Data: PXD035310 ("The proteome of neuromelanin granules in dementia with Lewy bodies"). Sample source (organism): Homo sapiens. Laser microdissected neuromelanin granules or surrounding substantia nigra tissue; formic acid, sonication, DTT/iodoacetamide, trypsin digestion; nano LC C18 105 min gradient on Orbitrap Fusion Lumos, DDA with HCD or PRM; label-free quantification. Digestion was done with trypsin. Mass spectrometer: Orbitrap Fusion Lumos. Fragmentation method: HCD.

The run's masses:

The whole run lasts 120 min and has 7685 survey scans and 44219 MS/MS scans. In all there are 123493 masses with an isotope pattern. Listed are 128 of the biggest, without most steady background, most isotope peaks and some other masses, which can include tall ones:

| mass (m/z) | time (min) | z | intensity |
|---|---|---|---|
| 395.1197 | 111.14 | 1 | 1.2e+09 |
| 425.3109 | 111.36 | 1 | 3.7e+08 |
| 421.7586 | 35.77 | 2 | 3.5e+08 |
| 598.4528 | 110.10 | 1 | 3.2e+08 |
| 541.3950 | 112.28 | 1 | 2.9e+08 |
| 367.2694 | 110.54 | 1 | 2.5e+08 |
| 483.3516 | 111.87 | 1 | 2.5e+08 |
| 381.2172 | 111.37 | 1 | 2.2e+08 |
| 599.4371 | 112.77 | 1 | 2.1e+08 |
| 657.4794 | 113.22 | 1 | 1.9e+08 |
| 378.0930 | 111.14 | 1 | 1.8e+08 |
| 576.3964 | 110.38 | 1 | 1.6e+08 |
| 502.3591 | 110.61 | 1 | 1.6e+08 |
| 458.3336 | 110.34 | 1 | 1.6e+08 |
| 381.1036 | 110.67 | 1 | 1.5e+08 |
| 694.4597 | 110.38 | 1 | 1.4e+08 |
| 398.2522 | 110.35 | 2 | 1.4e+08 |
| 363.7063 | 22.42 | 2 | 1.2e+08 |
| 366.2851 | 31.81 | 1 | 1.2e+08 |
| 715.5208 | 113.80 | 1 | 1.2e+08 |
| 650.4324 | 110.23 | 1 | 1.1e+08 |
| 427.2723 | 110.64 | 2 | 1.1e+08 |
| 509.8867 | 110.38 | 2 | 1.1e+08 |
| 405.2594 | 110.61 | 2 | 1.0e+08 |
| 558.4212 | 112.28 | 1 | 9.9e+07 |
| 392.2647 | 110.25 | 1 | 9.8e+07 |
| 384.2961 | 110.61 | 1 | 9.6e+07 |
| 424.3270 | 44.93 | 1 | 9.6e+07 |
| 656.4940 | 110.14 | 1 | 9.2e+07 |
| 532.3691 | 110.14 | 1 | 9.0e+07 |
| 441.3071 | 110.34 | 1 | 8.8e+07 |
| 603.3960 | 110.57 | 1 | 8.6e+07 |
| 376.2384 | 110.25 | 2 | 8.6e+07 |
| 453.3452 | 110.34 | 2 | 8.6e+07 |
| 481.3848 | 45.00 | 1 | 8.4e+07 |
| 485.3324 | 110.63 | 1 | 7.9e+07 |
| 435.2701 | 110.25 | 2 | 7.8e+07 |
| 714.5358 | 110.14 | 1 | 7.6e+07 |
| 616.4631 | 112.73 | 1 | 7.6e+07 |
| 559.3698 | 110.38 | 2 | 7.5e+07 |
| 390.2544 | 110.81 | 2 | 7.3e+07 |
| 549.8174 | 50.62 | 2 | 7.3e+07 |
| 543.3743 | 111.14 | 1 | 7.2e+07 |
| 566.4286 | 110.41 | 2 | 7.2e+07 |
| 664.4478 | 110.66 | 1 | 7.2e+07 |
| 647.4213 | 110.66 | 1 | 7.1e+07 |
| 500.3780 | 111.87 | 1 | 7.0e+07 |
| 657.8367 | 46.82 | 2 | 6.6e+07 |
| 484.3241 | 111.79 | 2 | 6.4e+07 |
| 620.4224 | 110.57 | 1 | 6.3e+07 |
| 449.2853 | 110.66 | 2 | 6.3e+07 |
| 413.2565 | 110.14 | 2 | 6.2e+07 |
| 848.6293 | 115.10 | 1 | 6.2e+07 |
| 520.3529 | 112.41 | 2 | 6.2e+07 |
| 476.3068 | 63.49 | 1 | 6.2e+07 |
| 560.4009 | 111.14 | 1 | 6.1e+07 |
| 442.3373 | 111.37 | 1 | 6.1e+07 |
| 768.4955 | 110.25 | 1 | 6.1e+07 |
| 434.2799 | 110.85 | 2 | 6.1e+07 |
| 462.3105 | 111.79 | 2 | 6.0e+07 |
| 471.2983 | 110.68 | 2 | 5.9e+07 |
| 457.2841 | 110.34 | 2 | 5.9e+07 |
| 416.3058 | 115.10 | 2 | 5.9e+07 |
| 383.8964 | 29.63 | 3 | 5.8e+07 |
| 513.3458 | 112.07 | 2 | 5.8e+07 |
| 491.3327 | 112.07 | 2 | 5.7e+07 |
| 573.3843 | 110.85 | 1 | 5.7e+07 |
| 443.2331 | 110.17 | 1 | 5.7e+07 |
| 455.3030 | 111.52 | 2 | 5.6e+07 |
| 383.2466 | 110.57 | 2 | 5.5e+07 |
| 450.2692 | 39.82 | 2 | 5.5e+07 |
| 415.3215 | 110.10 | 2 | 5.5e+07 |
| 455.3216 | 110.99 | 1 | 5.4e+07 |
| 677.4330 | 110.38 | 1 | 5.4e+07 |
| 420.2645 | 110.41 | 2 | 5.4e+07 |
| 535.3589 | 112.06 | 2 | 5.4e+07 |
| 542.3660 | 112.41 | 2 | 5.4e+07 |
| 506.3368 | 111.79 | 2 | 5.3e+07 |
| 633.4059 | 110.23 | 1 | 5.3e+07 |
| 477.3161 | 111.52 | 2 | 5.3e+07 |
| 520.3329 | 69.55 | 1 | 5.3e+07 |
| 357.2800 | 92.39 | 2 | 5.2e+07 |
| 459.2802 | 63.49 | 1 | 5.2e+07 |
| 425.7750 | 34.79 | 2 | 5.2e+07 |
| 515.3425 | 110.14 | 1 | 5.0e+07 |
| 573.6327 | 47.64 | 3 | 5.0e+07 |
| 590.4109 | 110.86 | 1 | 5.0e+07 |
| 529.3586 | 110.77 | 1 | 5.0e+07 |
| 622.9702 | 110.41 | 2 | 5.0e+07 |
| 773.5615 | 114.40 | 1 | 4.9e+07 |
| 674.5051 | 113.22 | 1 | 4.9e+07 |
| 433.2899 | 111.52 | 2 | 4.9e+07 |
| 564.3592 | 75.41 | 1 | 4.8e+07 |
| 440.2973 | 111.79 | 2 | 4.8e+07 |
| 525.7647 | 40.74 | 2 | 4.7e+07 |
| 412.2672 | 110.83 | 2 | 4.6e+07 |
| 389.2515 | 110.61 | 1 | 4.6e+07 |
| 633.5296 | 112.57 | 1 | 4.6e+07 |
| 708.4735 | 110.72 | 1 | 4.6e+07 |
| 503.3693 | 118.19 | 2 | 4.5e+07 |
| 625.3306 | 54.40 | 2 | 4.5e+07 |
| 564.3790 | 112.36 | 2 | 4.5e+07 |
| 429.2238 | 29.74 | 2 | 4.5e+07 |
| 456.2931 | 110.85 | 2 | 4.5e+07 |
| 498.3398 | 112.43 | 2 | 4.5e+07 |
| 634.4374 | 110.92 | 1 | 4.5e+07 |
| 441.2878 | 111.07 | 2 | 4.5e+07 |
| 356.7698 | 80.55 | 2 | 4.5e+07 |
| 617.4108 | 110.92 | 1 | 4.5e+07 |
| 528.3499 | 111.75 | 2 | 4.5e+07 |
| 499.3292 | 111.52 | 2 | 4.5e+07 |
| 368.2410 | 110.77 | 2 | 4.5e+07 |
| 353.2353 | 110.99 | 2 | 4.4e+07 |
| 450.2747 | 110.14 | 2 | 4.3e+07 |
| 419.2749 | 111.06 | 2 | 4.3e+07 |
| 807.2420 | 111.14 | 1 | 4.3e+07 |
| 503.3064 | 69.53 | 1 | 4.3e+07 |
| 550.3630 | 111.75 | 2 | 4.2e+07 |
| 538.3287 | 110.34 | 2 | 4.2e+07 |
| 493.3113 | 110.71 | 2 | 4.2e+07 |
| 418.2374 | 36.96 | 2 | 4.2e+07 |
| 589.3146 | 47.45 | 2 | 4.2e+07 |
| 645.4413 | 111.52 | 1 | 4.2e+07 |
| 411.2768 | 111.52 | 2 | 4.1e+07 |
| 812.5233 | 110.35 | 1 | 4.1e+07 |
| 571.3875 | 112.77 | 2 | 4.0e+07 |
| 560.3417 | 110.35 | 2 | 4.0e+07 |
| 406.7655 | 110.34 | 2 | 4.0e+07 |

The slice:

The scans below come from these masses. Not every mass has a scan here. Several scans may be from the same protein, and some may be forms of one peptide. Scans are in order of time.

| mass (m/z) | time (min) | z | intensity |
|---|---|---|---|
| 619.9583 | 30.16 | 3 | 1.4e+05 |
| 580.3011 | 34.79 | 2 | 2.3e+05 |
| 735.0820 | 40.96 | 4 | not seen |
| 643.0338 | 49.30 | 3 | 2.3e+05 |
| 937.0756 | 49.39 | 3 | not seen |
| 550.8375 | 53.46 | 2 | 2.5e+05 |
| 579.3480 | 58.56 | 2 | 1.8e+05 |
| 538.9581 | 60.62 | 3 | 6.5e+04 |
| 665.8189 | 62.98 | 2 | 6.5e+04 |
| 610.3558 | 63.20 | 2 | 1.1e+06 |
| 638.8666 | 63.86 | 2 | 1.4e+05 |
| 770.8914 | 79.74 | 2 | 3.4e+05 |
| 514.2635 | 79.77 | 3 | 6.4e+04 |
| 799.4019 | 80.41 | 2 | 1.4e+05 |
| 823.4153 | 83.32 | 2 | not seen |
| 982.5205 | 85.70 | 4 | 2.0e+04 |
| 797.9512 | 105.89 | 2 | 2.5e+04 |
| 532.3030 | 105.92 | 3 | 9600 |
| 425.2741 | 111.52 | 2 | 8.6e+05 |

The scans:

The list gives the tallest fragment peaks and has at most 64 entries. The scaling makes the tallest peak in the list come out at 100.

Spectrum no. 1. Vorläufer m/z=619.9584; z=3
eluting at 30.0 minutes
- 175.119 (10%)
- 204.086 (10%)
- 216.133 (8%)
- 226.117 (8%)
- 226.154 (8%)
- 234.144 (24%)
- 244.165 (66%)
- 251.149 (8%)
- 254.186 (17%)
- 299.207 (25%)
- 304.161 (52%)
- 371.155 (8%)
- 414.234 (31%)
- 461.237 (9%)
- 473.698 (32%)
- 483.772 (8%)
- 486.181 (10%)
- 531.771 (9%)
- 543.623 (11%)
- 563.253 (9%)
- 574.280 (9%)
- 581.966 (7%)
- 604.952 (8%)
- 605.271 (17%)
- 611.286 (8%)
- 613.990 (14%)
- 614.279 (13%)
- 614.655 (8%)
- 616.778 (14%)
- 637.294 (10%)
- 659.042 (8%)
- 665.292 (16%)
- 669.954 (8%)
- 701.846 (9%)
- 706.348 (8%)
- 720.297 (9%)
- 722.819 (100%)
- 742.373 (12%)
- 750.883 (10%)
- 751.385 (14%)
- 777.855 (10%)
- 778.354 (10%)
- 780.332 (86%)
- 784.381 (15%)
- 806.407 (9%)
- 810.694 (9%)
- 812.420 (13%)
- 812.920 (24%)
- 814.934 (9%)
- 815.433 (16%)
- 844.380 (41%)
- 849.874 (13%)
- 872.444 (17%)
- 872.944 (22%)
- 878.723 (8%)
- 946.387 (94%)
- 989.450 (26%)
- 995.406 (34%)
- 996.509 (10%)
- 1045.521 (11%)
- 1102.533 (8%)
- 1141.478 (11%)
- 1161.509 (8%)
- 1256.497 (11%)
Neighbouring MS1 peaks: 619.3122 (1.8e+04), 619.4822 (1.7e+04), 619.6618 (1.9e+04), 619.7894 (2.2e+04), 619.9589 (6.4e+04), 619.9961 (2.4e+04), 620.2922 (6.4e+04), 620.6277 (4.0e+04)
Fragment ions: 175.119 y1, 304.161 y2, 605.271 y4, 720.297 y5, 946.387 y7, 473.698 y7++, 1161.509 y9, 616.778 y10++, 722.819 y12++, 780.332 y13++, 844.380 y14++, 563.253 y14+++, 299.207 b2, 414.234 b3, 784.381 b7, 777.855 b13++, 665.292 y11-H2O++, 614.279 prec-NH3+++, 216.133 int SK, 226.154 int KP, 371.155 int PDAS, 778.354 b13++ M+1
Candidates:
#1 (+57.02)-IKDPDASKPEDWDER, probability 0.80
Protein: Calreticulin (CALR, P27797), if the peptide is right

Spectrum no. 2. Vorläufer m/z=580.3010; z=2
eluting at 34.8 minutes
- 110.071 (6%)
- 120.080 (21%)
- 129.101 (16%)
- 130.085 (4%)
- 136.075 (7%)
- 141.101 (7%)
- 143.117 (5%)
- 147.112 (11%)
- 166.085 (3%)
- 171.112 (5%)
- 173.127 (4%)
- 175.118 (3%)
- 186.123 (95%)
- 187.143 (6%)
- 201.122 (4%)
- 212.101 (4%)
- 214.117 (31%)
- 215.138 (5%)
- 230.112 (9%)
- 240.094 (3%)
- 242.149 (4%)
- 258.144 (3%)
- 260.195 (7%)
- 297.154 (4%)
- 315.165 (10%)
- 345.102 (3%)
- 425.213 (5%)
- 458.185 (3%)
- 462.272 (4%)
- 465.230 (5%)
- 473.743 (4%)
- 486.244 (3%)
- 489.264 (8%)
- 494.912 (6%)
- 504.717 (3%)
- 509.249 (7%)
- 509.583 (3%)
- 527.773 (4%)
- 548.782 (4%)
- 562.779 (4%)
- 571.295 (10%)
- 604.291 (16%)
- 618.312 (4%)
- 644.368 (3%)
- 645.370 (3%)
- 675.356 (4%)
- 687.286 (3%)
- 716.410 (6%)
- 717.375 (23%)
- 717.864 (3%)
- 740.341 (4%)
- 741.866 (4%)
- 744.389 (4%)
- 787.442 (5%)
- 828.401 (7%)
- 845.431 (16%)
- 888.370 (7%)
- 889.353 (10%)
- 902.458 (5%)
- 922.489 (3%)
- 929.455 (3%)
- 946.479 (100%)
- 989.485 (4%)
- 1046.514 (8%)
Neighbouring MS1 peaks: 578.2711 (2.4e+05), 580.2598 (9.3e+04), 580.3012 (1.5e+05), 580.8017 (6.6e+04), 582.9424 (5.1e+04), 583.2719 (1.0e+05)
Fragment ions: 147.112 y1, 260.195 y2, 489.264 y4, 604.291 y5, 717.375 y6, 845.431 y7, 946.479 y8, 473.743 y8++, 214.117 b2, 315.165 b3, 129.101 y1-H2O, 130.085 y1-NH3, 828.401 y7-NH3, 929.455 y8-NH3, 465.230 y8-NH3++, 297.154 b3-H2O, 425.213 b4-H2O, 186.123 a2, 571.295 prec-H2O++, 173.127 int VT-CO, 201.122 int VT, 212.101 int TQ-H2O, 230.112 int TQ, 242.149 int QI, 345.102 int DND, 458.185 int IDND
Candidates:
#1 (+57.02)-GVTQIDNDLK, probability 0.60
Protein: V-type proton ATPase subunit C 1 (ATP6V1C1, P21283), if the peptide is right

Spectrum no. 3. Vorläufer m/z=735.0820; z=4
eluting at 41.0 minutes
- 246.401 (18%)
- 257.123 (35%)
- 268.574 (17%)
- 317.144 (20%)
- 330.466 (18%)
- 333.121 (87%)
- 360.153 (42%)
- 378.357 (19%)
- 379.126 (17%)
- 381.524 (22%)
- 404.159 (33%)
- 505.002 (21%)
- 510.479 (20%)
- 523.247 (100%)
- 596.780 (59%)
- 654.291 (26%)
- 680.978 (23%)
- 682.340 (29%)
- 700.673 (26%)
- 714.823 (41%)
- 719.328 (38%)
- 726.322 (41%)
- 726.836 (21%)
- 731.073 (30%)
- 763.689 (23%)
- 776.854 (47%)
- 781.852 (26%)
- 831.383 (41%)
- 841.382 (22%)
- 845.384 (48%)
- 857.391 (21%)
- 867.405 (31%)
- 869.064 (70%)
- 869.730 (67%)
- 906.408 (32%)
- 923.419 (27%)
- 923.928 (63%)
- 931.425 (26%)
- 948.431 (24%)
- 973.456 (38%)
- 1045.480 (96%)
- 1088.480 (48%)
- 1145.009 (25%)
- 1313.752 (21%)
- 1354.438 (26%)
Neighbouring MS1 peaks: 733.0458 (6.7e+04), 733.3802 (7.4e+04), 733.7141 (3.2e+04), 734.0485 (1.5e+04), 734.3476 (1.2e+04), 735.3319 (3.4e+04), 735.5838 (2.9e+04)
Fragment ions: 948.431 y8, 1045.480 y9, 523.247 y9++, 596.780 y10++, 654.291 y11++, 1088.480 y19++, 763.689 y20+++, 845.384 y23+++, 869.064 y24+++, 333.121 b3, 404.159 b4, 831.383 y14-H2O++, 257.123 int GQA, 317.144 int AGST, 360.153 int PFD
Candidates:
#1 M(+15.99)GQAGSTISNSHAQPFDFPDDNQNSKK, probability 0.90
Protein: Gap junction alpha-1 protein (GJA1, P17302)

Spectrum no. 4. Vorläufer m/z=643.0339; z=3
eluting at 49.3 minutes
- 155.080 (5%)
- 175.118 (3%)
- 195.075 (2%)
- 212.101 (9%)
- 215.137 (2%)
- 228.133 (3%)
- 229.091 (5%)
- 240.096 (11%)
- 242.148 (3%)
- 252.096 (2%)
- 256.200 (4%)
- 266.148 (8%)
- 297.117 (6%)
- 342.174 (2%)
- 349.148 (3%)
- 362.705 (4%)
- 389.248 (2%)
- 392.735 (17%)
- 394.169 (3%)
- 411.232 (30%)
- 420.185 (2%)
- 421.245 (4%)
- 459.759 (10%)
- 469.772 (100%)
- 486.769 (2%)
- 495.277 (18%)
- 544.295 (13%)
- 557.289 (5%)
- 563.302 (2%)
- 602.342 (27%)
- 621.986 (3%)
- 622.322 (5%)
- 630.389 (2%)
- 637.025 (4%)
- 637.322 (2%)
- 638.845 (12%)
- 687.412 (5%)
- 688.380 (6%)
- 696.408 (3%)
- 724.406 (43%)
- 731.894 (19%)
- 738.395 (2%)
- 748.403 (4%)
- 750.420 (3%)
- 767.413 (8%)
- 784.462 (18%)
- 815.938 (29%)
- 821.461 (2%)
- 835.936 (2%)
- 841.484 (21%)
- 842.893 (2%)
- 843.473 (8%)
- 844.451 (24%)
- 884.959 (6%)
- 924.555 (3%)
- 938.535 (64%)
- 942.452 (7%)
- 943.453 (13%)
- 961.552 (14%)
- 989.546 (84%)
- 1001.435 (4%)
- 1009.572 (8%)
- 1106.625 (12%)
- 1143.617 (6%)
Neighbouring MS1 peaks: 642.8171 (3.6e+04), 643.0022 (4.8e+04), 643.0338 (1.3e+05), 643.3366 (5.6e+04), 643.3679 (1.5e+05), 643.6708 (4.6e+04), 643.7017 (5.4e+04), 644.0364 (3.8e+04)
Fragment ions: 175.118 y1, 389.248 y3, 630.389 y5, 687.412 y6, 784.462 y7, 392.735 y7++, 841.484 y8, 421.245 y8++, 938.535 y9, 469.772 y9++, 1009.572 y10, 1106.625 y11, 602.342 y12++, 843.473 y17++, 242.148 b2, 724.406 b7, 362.705 b7++, 821.461 b8, 411.232 b8++, 459.759 b9++, 989.546 b10, 495.277 b10++, 1143.617 b12, 486.769 b10-NH3++, 563.302 b12-H2O++, 696.408 a7, 961.552 a10, 637.025 prec-H2O+++, 155.080 int PG, 212.101 int GPG, 215.137 int LT, 266.148 int APP
Candidates:
#1 LQSRPAAPPAPGPGQLTLR, probability 0.99
Protein: Synaptic vesicle membrane protein VAT-1 homolog (VAT1, Q99536)

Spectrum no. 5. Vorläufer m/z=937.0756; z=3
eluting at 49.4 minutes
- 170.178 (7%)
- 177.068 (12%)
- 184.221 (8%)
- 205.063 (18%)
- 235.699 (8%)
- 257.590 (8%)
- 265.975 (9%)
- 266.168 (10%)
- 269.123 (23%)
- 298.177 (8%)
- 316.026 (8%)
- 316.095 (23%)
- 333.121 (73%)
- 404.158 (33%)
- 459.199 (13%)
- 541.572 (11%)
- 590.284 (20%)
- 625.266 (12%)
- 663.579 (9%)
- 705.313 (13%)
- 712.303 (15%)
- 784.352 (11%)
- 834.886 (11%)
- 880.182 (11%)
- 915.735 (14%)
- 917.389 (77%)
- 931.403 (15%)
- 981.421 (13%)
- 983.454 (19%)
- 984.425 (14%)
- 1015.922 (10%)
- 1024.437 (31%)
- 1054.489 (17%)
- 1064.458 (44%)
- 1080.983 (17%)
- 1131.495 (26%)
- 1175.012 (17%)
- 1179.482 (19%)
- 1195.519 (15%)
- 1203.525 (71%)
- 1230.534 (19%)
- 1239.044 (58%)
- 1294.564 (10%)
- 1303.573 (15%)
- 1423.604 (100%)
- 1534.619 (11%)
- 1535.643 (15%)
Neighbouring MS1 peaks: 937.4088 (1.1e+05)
Compared with scan 3, this peptide measures about 128.09 Da lighter. The peaks in common include scan 3's b3 and b4. Moved by the same mass, divided by the ion's charge: that scan's y9 to 917.389 (y8 here), y9++ to 459.199 (y8++ here), y19++ to 1024.437 (y18++ here).
Fragment ions: 590.284 y5, 705.313 y6, 917.389 y8, 459.199 y8++, 1064.458 y9, 1179.482 y10, 1423.604 y12, 712.303 y12++, 1024.437 y18++, 1080.983 y19++, 1131.495 y20++, 1175.012 y21++, 1203.525 y22++, 1239.044 y23++, 205.063 b2, 333.121 b3, 404.158 b4, 1534.619 y13-NH3, 1015.922 y18-NH3++, 1230.534 y23-NH3++, 1294.564 y24-NH3++, 269.123 b3-CH4SO, 316.095 b3-NH3, 177.068 a2, 915.735 prec-CH4SO+++, 931.403 prec-NH3+++
Candidates:
#1 M(+15.99)GQAGSTISNSHAQPFDFPDDNQNSK, probability 0.99
Protein: Gap junction alpha-1 protein (GJA1, P17302)

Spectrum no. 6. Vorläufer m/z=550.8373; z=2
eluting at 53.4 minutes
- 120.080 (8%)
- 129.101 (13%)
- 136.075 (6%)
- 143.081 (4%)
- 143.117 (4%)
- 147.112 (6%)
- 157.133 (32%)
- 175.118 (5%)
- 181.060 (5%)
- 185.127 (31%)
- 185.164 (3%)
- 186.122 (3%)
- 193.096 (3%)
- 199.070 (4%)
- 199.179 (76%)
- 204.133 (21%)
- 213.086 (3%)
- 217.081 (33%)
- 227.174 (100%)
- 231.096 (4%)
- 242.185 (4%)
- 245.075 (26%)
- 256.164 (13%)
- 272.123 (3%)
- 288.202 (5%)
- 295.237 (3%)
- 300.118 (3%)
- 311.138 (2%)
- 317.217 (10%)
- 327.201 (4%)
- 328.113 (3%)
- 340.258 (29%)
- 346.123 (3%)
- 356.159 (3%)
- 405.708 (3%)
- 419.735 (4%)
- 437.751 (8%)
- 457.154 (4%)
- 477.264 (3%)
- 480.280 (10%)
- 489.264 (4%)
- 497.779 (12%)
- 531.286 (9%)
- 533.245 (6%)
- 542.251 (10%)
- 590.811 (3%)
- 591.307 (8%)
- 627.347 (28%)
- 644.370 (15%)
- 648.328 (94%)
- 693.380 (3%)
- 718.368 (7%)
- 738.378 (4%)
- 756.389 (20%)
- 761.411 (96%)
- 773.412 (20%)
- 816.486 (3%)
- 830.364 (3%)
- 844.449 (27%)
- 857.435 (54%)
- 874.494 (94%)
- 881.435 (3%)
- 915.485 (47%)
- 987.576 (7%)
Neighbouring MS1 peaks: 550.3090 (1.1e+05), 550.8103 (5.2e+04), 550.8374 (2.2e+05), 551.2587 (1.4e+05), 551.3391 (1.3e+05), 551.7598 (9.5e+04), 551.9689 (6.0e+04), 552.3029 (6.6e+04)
Fragment ions: 147.112 y1, 204.133 y2, 477.264 y5, 591.307 y6, 648.328 y7, 761.411 y8, 874.494 y9, 437.751 y9++, 987.576 y10, 227.174 b2, 340.258 b3, 129.101 y1-H2O, 186.122 y2-H2O, 199.179 a2
Candidates:
#1 LLIIGNSSVGK, probability 0.35
#2 LLLIGNSSVGK, probability 0.30
#3 ILIIGNSSVGK, probability 0.30
Protein: Ras-related protein Rab-3C (RAB3C, Q96E17) (or a close relative)
Likely also present: DETEFYLGK (2+), giving 245.075 b2, 317.217 y3, 346.123 b3, 480.280 y4, 627.347 y5, 756.389 y6, 857.435 y7

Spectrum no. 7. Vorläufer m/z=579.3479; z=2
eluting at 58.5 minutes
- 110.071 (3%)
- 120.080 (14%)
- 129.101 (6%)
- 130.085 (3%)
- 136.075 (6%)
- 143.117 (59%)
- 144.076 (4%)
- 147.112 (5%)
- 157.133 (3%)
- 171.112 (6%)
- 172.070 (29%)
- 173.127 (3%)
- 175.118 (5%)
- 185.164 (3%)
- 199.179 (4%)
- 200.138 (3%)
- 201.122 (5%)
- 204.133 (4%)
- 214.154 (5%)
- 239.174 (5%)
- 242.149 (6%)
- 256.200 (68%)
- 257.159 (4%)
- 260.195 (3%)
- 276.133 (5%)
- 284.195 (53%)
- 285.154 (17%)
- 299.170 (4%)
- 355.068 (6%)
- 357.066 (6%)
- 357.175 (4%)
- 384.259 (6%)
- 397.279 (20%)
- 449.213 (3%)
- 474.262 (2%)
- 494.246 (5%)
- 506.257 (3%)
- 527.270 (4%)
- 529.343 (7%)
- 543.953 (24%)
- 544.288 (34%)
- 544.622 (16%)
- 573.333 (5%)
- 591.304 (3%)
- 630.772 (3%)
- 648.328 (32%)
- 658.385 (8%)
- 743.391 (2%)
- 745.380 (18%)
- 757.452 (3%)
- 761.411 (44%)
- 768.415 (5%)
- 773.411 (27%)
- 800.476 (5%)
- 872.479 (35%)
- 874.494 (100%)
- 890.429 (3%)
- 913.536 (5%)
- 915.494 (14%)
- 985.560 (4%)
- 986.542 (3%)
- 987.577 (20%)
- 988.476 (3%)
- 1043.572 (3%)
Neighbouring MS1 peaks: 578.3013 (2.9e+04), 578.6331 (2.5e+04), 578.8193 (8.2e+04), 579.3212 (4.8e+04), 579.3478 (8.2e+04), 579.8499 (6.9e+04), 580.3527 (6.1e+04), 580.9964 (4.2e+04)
Fragment ions: 147.112 y1, 204.133 y2, 591.304 y6, 648.328 y7, 761.411 y8, 874.494 y9, 987.577 y10, 171.112 b1, 284.195 b2, 397.279 b3, 129.101 y1-H2O, 130.085 y1-NH3, 143.117 a1, 256.200 a2, 144.076 int GN-CO, 172.070 int GN, 285.154 int IGN
Candidates:
#1 (+57.02)-LLIIGNSSVGK, probability 0.30
#2 (+57.02)-LLLIGNSSVGK, probability 0.30
#3 (+57.02)-ILIIGNSSVGK, probability 0.30
Protein: Ras-related protein Rab-3C (RAB3C, Q96E17) (or a close relative)

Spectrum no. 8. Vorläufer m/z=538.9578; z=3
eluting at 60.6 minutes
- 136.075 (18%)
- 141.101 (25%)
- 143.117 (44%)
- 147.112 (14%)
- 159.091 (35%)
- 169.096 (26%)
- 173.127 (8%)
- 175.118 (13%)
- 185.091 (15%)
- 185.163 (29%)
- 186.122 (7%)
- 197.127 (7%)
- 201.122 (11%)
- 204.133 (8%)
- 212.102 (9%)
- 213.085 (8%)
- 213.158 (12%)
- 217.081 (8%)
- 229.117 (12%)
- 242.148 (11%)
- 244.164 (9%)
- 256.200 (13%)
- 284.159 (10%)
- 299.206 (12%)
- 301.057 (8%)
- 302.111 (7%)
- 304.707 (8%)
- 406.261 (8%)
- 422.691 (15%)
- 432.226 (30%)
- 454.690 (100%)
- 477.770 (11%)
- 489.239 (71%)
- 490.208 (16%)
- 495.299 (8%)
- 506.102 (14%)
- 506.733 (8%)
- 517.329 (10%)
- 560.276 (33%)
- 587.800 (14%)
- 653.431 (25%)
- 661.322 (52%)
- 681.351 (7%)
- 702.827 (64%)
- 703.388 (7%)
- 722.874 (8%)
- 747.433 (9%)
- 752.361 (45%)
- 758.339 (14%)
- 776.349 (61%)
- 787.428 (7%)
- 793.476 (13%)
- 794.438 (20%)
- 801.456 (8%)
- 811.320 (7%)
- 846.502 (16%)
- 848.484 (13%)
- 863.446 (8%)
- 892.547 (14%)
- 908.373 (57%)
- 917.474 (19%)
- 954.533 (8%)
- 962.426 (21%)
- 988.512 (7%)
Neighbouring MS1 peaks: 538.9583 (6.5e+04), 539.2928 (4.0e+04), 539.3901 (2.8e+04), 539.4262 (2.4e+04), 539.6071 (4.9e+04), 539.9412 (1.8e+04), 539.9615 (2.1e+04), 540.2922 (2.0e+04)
Fragment ions: 175.118 y1, 489.239 y4, 560.276 y5, 661.322 y6, 776.349 y7, 962.426 y8, 722.874 y12++, 299.206 b2, 653.431 b5, 954.533 b7, 477.770 b7++, 758.339 y7-H2O, 141.101 b2-H2O++, 143.117 a1, 159.091 immonium W
Candidates:
#1 (+57.02)-IKLQIWDTAGQER, probability 0.60
#2 (+57.02)-IKIQLWDTAGQER, probability 0.10
#3 (+57.02)-IKLQLWDTAGQER, probability 0.10
#4 IK(+57.02)LQIWDTAGQER, probability 0.05
Protein: Ras-related protein Rab-3C (RAB3C, Q96E17) (or a close relative), if the peptide is right

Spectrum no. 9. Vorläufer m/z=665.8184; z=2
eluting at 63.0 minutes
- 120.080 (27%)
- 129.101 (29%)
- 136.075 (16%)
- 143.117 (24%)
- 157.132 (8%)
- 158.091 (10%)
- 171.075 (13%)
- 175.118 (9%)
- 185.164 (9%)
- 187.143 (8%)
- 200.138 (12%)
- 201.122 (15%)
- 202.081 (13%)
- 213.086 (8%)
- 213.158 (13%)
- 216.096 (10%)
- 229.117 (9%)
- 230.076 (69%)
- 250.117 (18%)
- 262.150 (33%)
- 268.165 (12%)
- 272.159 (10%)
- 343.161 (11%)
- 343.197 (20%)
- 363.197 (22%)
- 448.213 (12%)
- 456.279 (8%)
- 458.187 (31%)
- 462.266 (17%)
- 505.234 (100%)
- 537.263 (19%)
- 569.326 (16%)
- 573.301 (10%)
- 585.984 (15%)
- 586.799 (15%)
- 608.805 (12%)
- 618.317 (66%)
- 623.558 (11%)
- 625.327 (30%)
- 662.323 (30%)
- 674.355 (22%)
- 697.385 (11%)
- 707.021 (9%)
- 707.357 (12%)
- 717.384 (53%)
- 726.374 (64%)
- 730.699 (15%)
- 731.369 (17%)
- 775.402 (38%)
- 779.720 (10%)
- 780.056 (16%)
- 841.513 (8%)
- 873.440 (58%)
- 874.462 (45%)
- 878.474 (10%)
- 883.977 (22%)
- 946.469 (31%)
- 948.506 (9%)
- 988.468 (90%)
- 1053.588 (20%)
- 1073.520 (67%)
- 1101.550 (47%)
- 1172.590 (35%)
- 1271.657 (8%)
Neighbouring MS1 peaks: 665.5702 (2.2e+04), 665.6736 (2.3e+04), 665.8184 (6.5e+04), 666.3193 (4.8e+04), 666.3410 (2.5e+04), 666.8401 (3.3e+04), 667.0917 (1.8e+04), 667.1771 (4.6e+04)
Fragment ions: 175.118 y1, 262.150 y2, 363.197 y3, 462.266 y4, 625.327 y5, 726.374 y6, 873.440 y7, 988.468 y8, 1101.550 y9, 230.076 b2, 343.161 b3, 458.187 b4, 158.091 y1-NH3, 202.081 a2, 120.080 immonium F, 136.075 immonium Y
Candidates:
#1 (+57.02)-GDLDFTYVTSR, probability 0.70
Protein: Auxilin (DNAJC6, O75061), if the peptide is right

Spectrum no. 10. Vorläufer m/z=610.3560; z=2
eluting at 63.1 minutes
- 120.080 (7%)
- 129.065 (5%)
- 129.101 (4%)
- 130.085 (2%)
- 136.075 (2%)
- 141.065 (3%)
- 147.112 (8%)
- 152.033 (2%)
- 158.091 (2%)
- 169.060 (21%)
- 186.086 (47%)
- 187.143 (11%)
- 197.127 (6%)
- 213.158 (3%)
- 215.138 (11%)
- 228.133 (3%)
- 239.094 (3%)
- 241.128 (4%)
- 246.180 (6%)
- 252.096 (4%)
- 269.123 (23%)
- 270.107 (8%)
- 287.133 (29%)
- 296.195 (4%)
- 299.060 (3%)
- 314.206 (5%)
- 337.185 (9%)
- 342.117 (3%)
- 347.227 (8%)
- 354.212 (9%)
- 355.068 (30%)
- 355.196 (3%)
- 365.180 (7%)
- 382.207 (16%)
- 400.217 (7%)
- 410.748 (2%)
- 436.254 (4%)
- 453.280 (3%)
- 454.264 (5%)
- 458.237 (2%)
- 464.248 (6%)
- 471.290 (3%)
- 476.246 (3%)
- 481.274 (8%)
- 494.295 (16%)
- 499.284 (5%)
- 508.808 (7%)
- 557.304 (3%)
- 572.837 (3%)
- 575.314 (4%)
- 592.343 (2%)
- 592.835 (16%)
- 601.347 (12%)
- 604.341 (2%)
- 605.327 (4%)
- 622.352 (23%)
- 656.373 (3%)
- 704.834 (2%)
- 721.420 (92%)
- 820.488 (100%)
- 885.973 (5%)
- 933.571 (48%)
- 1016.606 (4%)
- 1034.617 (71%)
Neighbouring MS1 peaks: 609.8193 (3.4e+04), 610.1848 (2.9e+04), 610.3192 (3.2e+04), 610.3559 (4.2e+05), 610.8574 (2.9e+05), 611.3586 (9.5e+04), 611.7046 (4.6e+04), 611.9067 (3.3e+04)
Fragment ions: 147.112 y1, 246.180 y2, 347.227 y3, 494.295 y4, 622.352 y5, 721.420 y6, 820.488 y7, 410.748 y7++, 933.571 y8, 1034.617 y9, 186.086 b2, 287.133 b3, 400.217 b4, 499.284 b5, 129.101 y1-H2O, 130.085 y1-NH3, 604.341 y5-H2O, 605.327 y5-NH3, 1016.606 y9-H2O, 508.808 y9-H2O++, 572.837 y10-H2O++, 169.060 b2-NH3, 269.123 b3-H2O, 270.107 b3-NH3, 382.207 b4-H2O, 481.274 b5-H2O, 158.091 a2, 471.290 a5, 601.347 prec-H2O++, 187.143 int TL-CO, 197.127 int TL-H2O, 213.158 int LV, 215.138 int TL, 228.133 int VQ, 296.195 int TLV-H2O, 314.206 int TLV, 476.246 int VQFT, 120.080 immonium F
Candidates:
#1 GQTLVVQFTVK, probability 0.99
Protein: Calreticulin (CALR, P27797)

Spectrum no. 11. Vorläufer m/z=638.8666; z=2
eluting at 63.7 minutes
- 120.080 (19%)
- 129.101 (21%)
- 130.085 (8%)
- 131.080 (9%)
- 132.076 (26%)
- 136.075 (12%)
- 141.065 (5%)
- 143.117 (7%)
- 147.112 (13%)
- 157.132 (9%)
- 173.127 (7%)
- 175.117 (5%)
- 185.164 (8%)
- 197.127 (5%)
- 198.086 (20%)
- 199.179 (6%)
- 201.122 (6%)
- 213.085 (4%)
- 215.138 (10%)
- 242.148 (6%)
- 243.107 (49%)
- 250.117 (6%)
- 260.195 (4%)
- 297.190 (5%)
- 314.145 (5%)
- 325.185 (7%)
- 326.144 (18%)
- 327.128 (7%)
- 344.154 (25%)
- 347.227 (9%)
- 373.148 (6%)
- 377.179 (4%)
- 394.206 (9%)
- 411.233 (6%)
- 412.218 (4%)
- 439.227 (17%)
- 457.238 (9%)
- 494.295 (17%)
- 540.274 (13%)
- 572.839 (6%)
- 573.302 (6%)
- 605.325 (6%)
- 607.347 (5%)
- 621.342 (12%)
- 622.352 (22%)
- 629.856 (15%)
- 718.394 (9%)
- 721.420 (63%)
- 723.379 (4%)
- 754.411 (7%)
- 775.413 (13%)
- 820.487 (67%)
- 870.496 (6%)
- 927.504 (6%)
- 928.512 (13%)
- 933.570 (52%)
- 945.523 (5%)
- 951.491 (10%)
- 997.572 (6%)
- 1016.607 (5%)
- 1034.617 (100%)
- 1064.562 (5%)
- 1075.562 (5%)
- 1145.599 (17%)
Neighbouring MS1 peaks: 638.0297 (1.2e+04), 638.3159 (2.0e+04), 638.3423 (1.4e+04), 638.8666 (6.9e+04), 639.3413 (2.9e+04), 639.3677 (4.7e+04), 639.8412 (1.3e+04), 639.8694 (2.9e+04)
Relative to scan 10, this peptide measures about 57.02 Da heavier. Shared peaks include scan 10's y1, y3, y4, y5, y6, y7, y8 and y9. Shifted by that mass: that scan's b2 to 243.107, b3 to 344.154, b4 to 457.238.
Fragment ions: 147.112 y1, 347.227 y3, 494.295 y4, 622.352 y5, 721.420 y6, 820.487 y7, 933.570 y8, 1034.617 y9, 243.107 b2, 344.154 b3, 457.238 b4, 129.101 y1-H2O, 130.085 y1-NH3, 605.325 y5-NH3, 1016.607 y9-H2O, 572.839 y10-H2O++, 326.144 b3-H2O, 327.128 b3-NH3, 439.227 b4-H2O, 629.856 prec-H2O++, 173.127 int TV-CO, 197.127 int TL-H2O, 201.122 int TV, 215.138 int TL, 377.179 int QFT, 120.080 immonium F
Candidates:
#1 (+57.02)-GQTLVVQFTVK, probability 0.70
Protein: Calreticulin (CALR, P27797), if the peptide is right

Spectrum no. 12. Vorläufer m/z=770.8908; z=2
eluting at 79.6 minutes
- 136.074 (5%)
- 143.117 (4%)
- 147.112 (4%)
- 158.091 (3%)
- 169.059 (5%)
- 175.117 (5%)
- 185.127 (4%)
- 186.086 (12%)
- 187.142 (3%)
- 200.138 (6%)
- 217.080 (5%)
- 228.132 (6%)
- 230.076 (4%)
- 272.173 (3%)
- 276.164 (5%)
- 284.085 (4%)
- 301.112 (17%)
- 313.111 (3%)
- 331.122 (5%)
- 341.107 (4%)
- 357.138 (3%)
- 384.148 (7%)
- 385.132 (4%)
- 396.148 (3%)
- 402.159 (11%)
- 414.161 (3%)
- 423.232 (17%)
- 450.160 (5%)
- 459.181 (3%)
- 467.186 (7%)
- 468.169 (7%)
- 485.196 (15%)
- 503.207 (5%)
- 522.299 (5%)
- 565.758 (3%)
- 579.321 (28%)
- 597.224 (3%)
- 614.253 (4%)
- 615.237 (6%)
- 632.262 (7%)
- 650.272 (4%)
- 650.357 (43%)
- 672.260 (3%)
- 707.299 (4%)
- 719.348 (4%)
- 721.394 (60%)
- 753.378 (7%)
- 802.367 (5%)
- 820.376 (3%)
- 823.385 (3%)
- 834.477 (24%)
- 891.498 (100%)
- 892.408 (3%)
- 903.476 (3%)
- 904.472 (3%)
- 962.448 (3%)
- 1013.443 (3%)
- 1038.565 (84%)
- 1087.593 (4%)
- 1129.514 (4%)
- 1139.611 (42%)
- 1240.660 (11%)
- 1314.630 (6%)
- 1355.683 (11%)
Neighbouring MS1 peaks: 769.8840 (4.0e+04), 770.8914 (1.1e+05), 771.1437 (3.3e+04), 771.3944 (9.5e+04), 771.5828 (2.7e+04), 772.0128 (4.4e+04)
Fragment ions: 175.117 y1, 276.164 y2, 423.232 y3, 522.299 y4, 579.321 y5, 650.357 y6, 721.394 y7, 834.477 y8, 891.498 y9, 1038.565 y10, 1139.611 y11, 1240.660 y12, 1355.683 y13, 186.086 b2, 301.112 b3, 402.159 b4, 503.207 b5, 650.272 b6, 707.299 b7, 820.376 b8, 962.448 b10, 169.059 b2-NH3, 284.085 b3-NH3, 384.148 b4-H2O, 385.132 b4-NH3, 485.196 b5-H2O, 632.262 b6-H2O, 802.367 b8-H2O, 158.091 a2, 185.127 int LA, 217.080 int DT, 228.132 int AGV, 230.076 int ND, 313.111 int NDT-H2O, 331.122 int NDT
Candidates:
#1 ANDTTFGLAAGVFTR, probability 0.99
Protein: 4-trimethylaminobutyraldehyde dehydrogenase (ALDH9A1, P49189)

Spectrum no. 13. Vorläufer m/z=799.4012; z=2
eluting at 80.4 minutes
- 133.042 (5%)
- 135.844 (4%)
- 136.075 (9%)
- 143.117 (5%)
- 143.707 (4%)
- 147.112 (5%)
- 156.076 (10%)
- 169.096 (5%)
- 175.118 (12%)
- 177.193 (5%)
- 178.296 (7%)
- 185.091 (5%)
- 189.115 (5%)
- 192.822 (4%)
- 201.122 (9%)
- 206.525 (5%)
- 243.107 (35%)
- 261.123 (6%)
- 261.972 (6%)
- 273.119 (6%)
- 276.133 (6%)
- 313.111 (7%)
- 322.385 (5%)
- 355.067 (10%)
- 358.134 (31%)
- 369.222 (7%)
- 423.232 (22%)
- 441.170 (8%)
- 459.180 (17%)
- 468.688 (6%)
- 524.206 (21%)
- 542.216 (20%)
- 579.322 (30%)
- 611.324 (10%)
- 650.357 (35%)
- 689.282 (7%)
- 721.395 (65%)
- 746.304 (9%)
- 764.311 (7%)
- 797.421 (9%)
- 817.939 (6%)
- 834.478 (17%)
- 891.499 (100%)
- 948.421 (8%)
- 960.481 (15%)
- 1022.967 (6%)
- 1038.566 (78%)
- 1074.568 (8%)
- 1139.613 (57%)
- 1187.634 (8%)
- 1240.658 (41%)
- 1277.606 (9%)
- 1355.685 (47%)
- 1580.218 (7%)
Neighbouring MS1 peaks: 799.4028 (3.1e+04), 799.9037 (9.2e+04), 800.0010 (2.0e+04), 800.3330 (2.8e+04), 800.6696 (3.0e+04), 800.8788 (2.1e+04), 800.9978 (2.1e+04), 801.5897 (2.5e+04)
Compared with scan 12, this peptide measures about 57.02 Da heavier. The peaks in common include that scan's y6, y7, y8, y9, y10, y11, y12 and y13. Moved by the same mass: scan 12's b2 to 243.107, b3 to 358.134, b4 to 459.180, b7 to 764.311.
Fragment ions: 175.118 y1, 423.232 y3, 579.322 y5, 650.357 y6, 721.395 y7, 834.478 y8, 891.499 y9, 1038.566 y10, 1139.613 y11, 1240.658 y12, 1355.685 y13, 243.107 b2, 358.134 b3, 459.180 b4, 764.311 b7, 441.170 b4-H2O, 542.216 b5-H2O, 689.282 b6-H2O, 746.304 b7-H2O
Candidates:
#1 (+57.02)-ANDTTFGLAAGVFTR, probability 0.70
Protein: 4-trimethylaminobutyraldehyde dehydrogenase (ALDH9A1, P49189), if the peptide is right

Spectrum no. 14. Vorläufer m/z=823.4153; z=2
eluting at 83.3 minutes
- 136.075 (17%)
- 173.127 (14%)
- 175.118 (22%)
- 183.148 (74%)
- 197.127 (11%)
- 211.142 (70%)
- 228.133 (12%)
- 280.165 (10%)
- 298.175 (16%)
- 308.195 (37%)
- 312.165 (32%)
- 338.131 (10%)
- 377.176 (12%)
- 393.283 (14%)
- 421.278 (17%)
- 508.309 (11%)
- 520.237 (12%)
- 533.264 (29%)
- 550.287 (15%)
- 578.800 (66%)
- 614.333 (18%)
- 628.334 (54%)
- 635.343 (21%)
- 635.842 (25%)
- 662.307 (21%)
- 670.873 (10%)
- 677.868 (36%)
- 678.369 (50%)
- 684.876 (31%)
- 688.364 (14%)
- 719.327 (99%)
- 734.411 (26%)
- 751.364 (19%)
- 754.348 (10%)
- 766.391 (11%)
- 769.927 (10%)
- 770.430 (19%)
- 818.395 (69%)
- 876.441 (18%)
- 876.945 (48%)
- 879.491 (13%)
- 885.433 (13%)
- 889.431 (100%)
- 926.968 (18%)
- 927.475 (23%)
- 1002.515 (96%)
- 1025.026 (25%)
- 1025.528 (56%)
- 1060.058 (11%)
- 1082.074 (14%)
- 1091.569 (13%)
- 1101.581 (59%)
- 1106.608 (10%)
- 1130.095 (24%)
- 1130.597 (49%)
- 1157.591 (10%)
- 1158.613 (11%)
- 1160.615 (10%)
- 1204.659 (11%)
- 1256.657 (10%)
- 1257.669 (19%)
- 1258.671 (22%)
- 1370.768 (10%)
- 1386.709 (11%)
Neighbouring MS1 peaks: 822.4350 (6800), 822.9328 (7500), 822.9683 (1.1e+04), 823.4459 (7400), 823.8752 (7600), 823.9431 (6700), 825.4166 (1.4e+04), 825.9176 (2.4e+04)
Fragment ions: 175.118 y1, 377.176 y3, 533.264 y5, 662.307 y6, 719.327 y7, 818.395 y8, 889.431 y9, 1002.515 y10, 1101.581 y11, 1257.669 y13, 228.133 int AGV, 1258.671 y13 M+1
Candidates:
#1 MEGAGVVIAVGEGVSDR, probability 0.99
Protein: Synaptic vesicle membrane protein VAT-1 homolog (VAT1, Q99536)

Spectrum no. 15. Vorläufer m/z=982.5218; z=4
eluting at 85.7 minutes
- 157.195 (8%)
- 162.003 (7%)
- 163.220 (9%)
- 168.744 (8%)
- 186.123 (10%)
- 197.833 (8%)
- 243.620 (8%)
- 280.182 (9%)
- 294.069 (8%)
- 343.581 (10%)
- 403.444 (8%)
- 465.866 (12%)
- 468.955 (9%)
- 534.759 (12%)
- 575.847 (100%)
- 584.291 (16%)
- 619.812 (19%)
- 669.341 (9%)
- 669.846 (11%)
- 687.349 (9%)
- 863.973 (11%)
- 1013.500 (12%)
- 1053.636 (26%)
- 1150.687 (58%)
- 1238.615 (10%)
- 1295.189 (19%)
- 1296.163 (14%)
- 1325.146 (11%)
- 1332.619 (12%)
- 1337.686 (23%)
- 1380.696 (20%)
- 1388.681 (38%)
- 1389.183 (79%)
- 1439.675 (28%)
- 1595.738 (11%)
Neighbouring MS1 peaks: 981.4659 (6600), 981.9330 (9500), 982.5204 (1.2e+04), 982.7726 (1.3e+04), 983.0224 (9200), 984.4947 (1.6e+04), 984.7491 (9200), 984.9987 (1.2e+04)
Fragment ions: 1053.636 y10, 1150.687 y11, 575.847 y11++, 1295.189 y25++, 534.759 b10++, 584.291 b11++, 1238.615 b12, 619.812 b12++, 1337.686 b13, 669.341 b13++, 1388.681 b27++, 863.973 y17-NH3++, 669.846 b13++ M+1, 1389.183 b27++ M+1
Candidates:
#1 RQGTPNTGQQVAVPDLAHQPSPPVN(+0.98)GQPPLGSLQALVR isolated at M+1, probability 0.55
Protein: Isoform 2 of Elongation factor 1-delta (EEF1D, P29692-2), if the peptide is right

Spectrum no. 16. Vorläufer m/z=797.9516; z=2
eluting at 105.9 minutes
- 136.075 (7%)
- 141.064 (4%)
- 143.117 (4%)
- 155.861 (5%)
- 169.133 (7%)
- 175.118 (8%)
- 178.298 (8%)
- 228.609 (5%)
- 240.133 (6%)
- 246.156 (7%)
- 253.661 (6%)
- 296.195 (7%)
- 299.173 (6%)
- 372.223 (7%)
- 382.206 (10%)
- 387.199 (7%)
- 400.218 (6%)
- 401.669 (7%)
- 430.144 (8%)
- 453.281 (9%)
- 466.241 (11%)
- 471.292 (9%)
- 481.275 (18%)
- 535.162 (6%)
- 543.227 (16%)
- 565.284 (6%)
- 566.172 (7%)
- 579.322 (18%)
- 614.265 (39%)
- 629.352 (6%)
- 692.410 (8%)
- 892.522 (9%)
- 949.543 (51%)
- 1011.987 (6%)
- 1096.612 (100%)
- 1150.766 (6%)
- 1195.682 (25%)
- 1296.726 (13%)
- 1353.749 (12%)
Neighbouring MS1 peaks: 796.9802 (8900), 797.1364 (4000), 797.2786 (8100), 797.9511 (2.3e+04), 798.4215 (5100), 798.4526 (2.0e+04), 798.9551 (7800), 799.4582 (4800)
Fragment ions: 175.118 y1, 246.156 y2, 466.241 y4, 579.322 y5, 692.410 y6, 892.522 y8, 949.543 y9, 1096.612 y10, 1195.682 y11, 1296.726 y12, 1353.749 y13, 299.173 b4, 400.218 b5, 382.206 b5-H2O, 481.275 b6-H2O, 372.223 a5, 136.075 immonium Y
Candidates:
#1 AGIGTVFGSLIIGYAR, probability 0.99
Protein: ATP synthase F(0) complex subunit C1, mitochondrial (ATP5MC1, P05496) (or a close relative)

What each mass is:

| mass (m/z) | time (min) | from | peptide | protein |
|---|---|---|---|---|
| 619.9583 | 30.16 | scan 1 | (+57.02)-IKDPDASKPEDWDER (uncertain) | CALR, if the peptide is right |
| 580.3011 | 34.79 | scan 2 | (+57.02)-GVTQIDNDLK (uncertain) | ATP6V1C1, if the peptide is right |
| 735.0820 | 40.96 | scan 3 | M(+15.99)GQAGSTISNSHAQPFDFPDDNQNSKK | GJA1 |
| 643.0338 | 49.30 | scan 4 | LQSRPAAPPAPGPGQLTLR | VAT1 |
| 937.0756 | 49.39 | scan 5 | M(+15.99)GQAGSTISNSHAQPFDFPDDNQNSK | GJA1 |
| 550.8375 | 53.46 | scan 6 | LLIIGNSSVGK (I or L uncertain) | RAB3C (or a close relative) |
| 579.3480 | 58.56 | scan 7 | (+57.02)-LLIIGNSSVGK (I or L uncertain) | RAB3C (or a close relative) |
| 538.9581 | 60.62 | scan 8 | (+57.02)-IKLQIWDTAGQER (uncertain) | RAB3C (or a close relative), if the peptide is right |
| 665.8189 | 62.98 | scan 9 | (+57.02)-GDLDFTYVTSR (uncertain) | DNAJC6, if the peptide is right |
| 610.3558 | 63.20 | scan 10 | GQTLVVQFTVK | CALR |
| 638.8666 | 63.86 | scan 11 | (+57.02)-GQTLVVQFTVK (uncertain) | CALR, if the peptide is right |
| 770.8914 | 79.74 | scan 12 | ANDTTFGLAAGVFTR | ALDH9A1 |
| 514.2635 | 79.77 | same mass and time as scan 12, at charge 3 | ANDTTFGLAAGVFTR | ALDH9A1 |
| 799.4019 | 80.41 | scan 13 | (+57.02)-ANDTTFGLAAGVFTR (uncertain) | ALDH9A1, if the peptide is right |
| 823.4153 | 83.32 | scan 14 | MEGAGVVIAVGEGVSDR | VAT1 |
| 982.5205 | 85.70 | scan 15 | RQGTPNTGQQVAVPDLAHQPSPPVN(+0.98)GQPPLGSLQALVR isolated at M+1 (uncertain) | EEF1D, if the peptide is right |
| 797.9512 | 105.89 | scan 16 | AGIGTVFGSLIIGYAR | ATP5MC1 (or a close relative) |
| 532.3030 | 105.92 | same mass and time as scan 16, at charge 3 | AGIGTVFGSLIIGYAR | ATP5MC1 (or a close relative) |
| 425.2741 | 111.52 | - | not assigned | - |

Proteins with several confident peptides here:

- Scans 3 and 5: 2 peptides of Gap junction alpha-1 protein (GJA1, P17302). These scans cover residues 320-346 of its 382 residues.
- Scans 4 and 14: 2 peptides of Synaptic vesicle membrane protein VAT-1 homolog (VAT1, Q99536). These scans cover residues 64-82 and 112-128 of its 393 residues.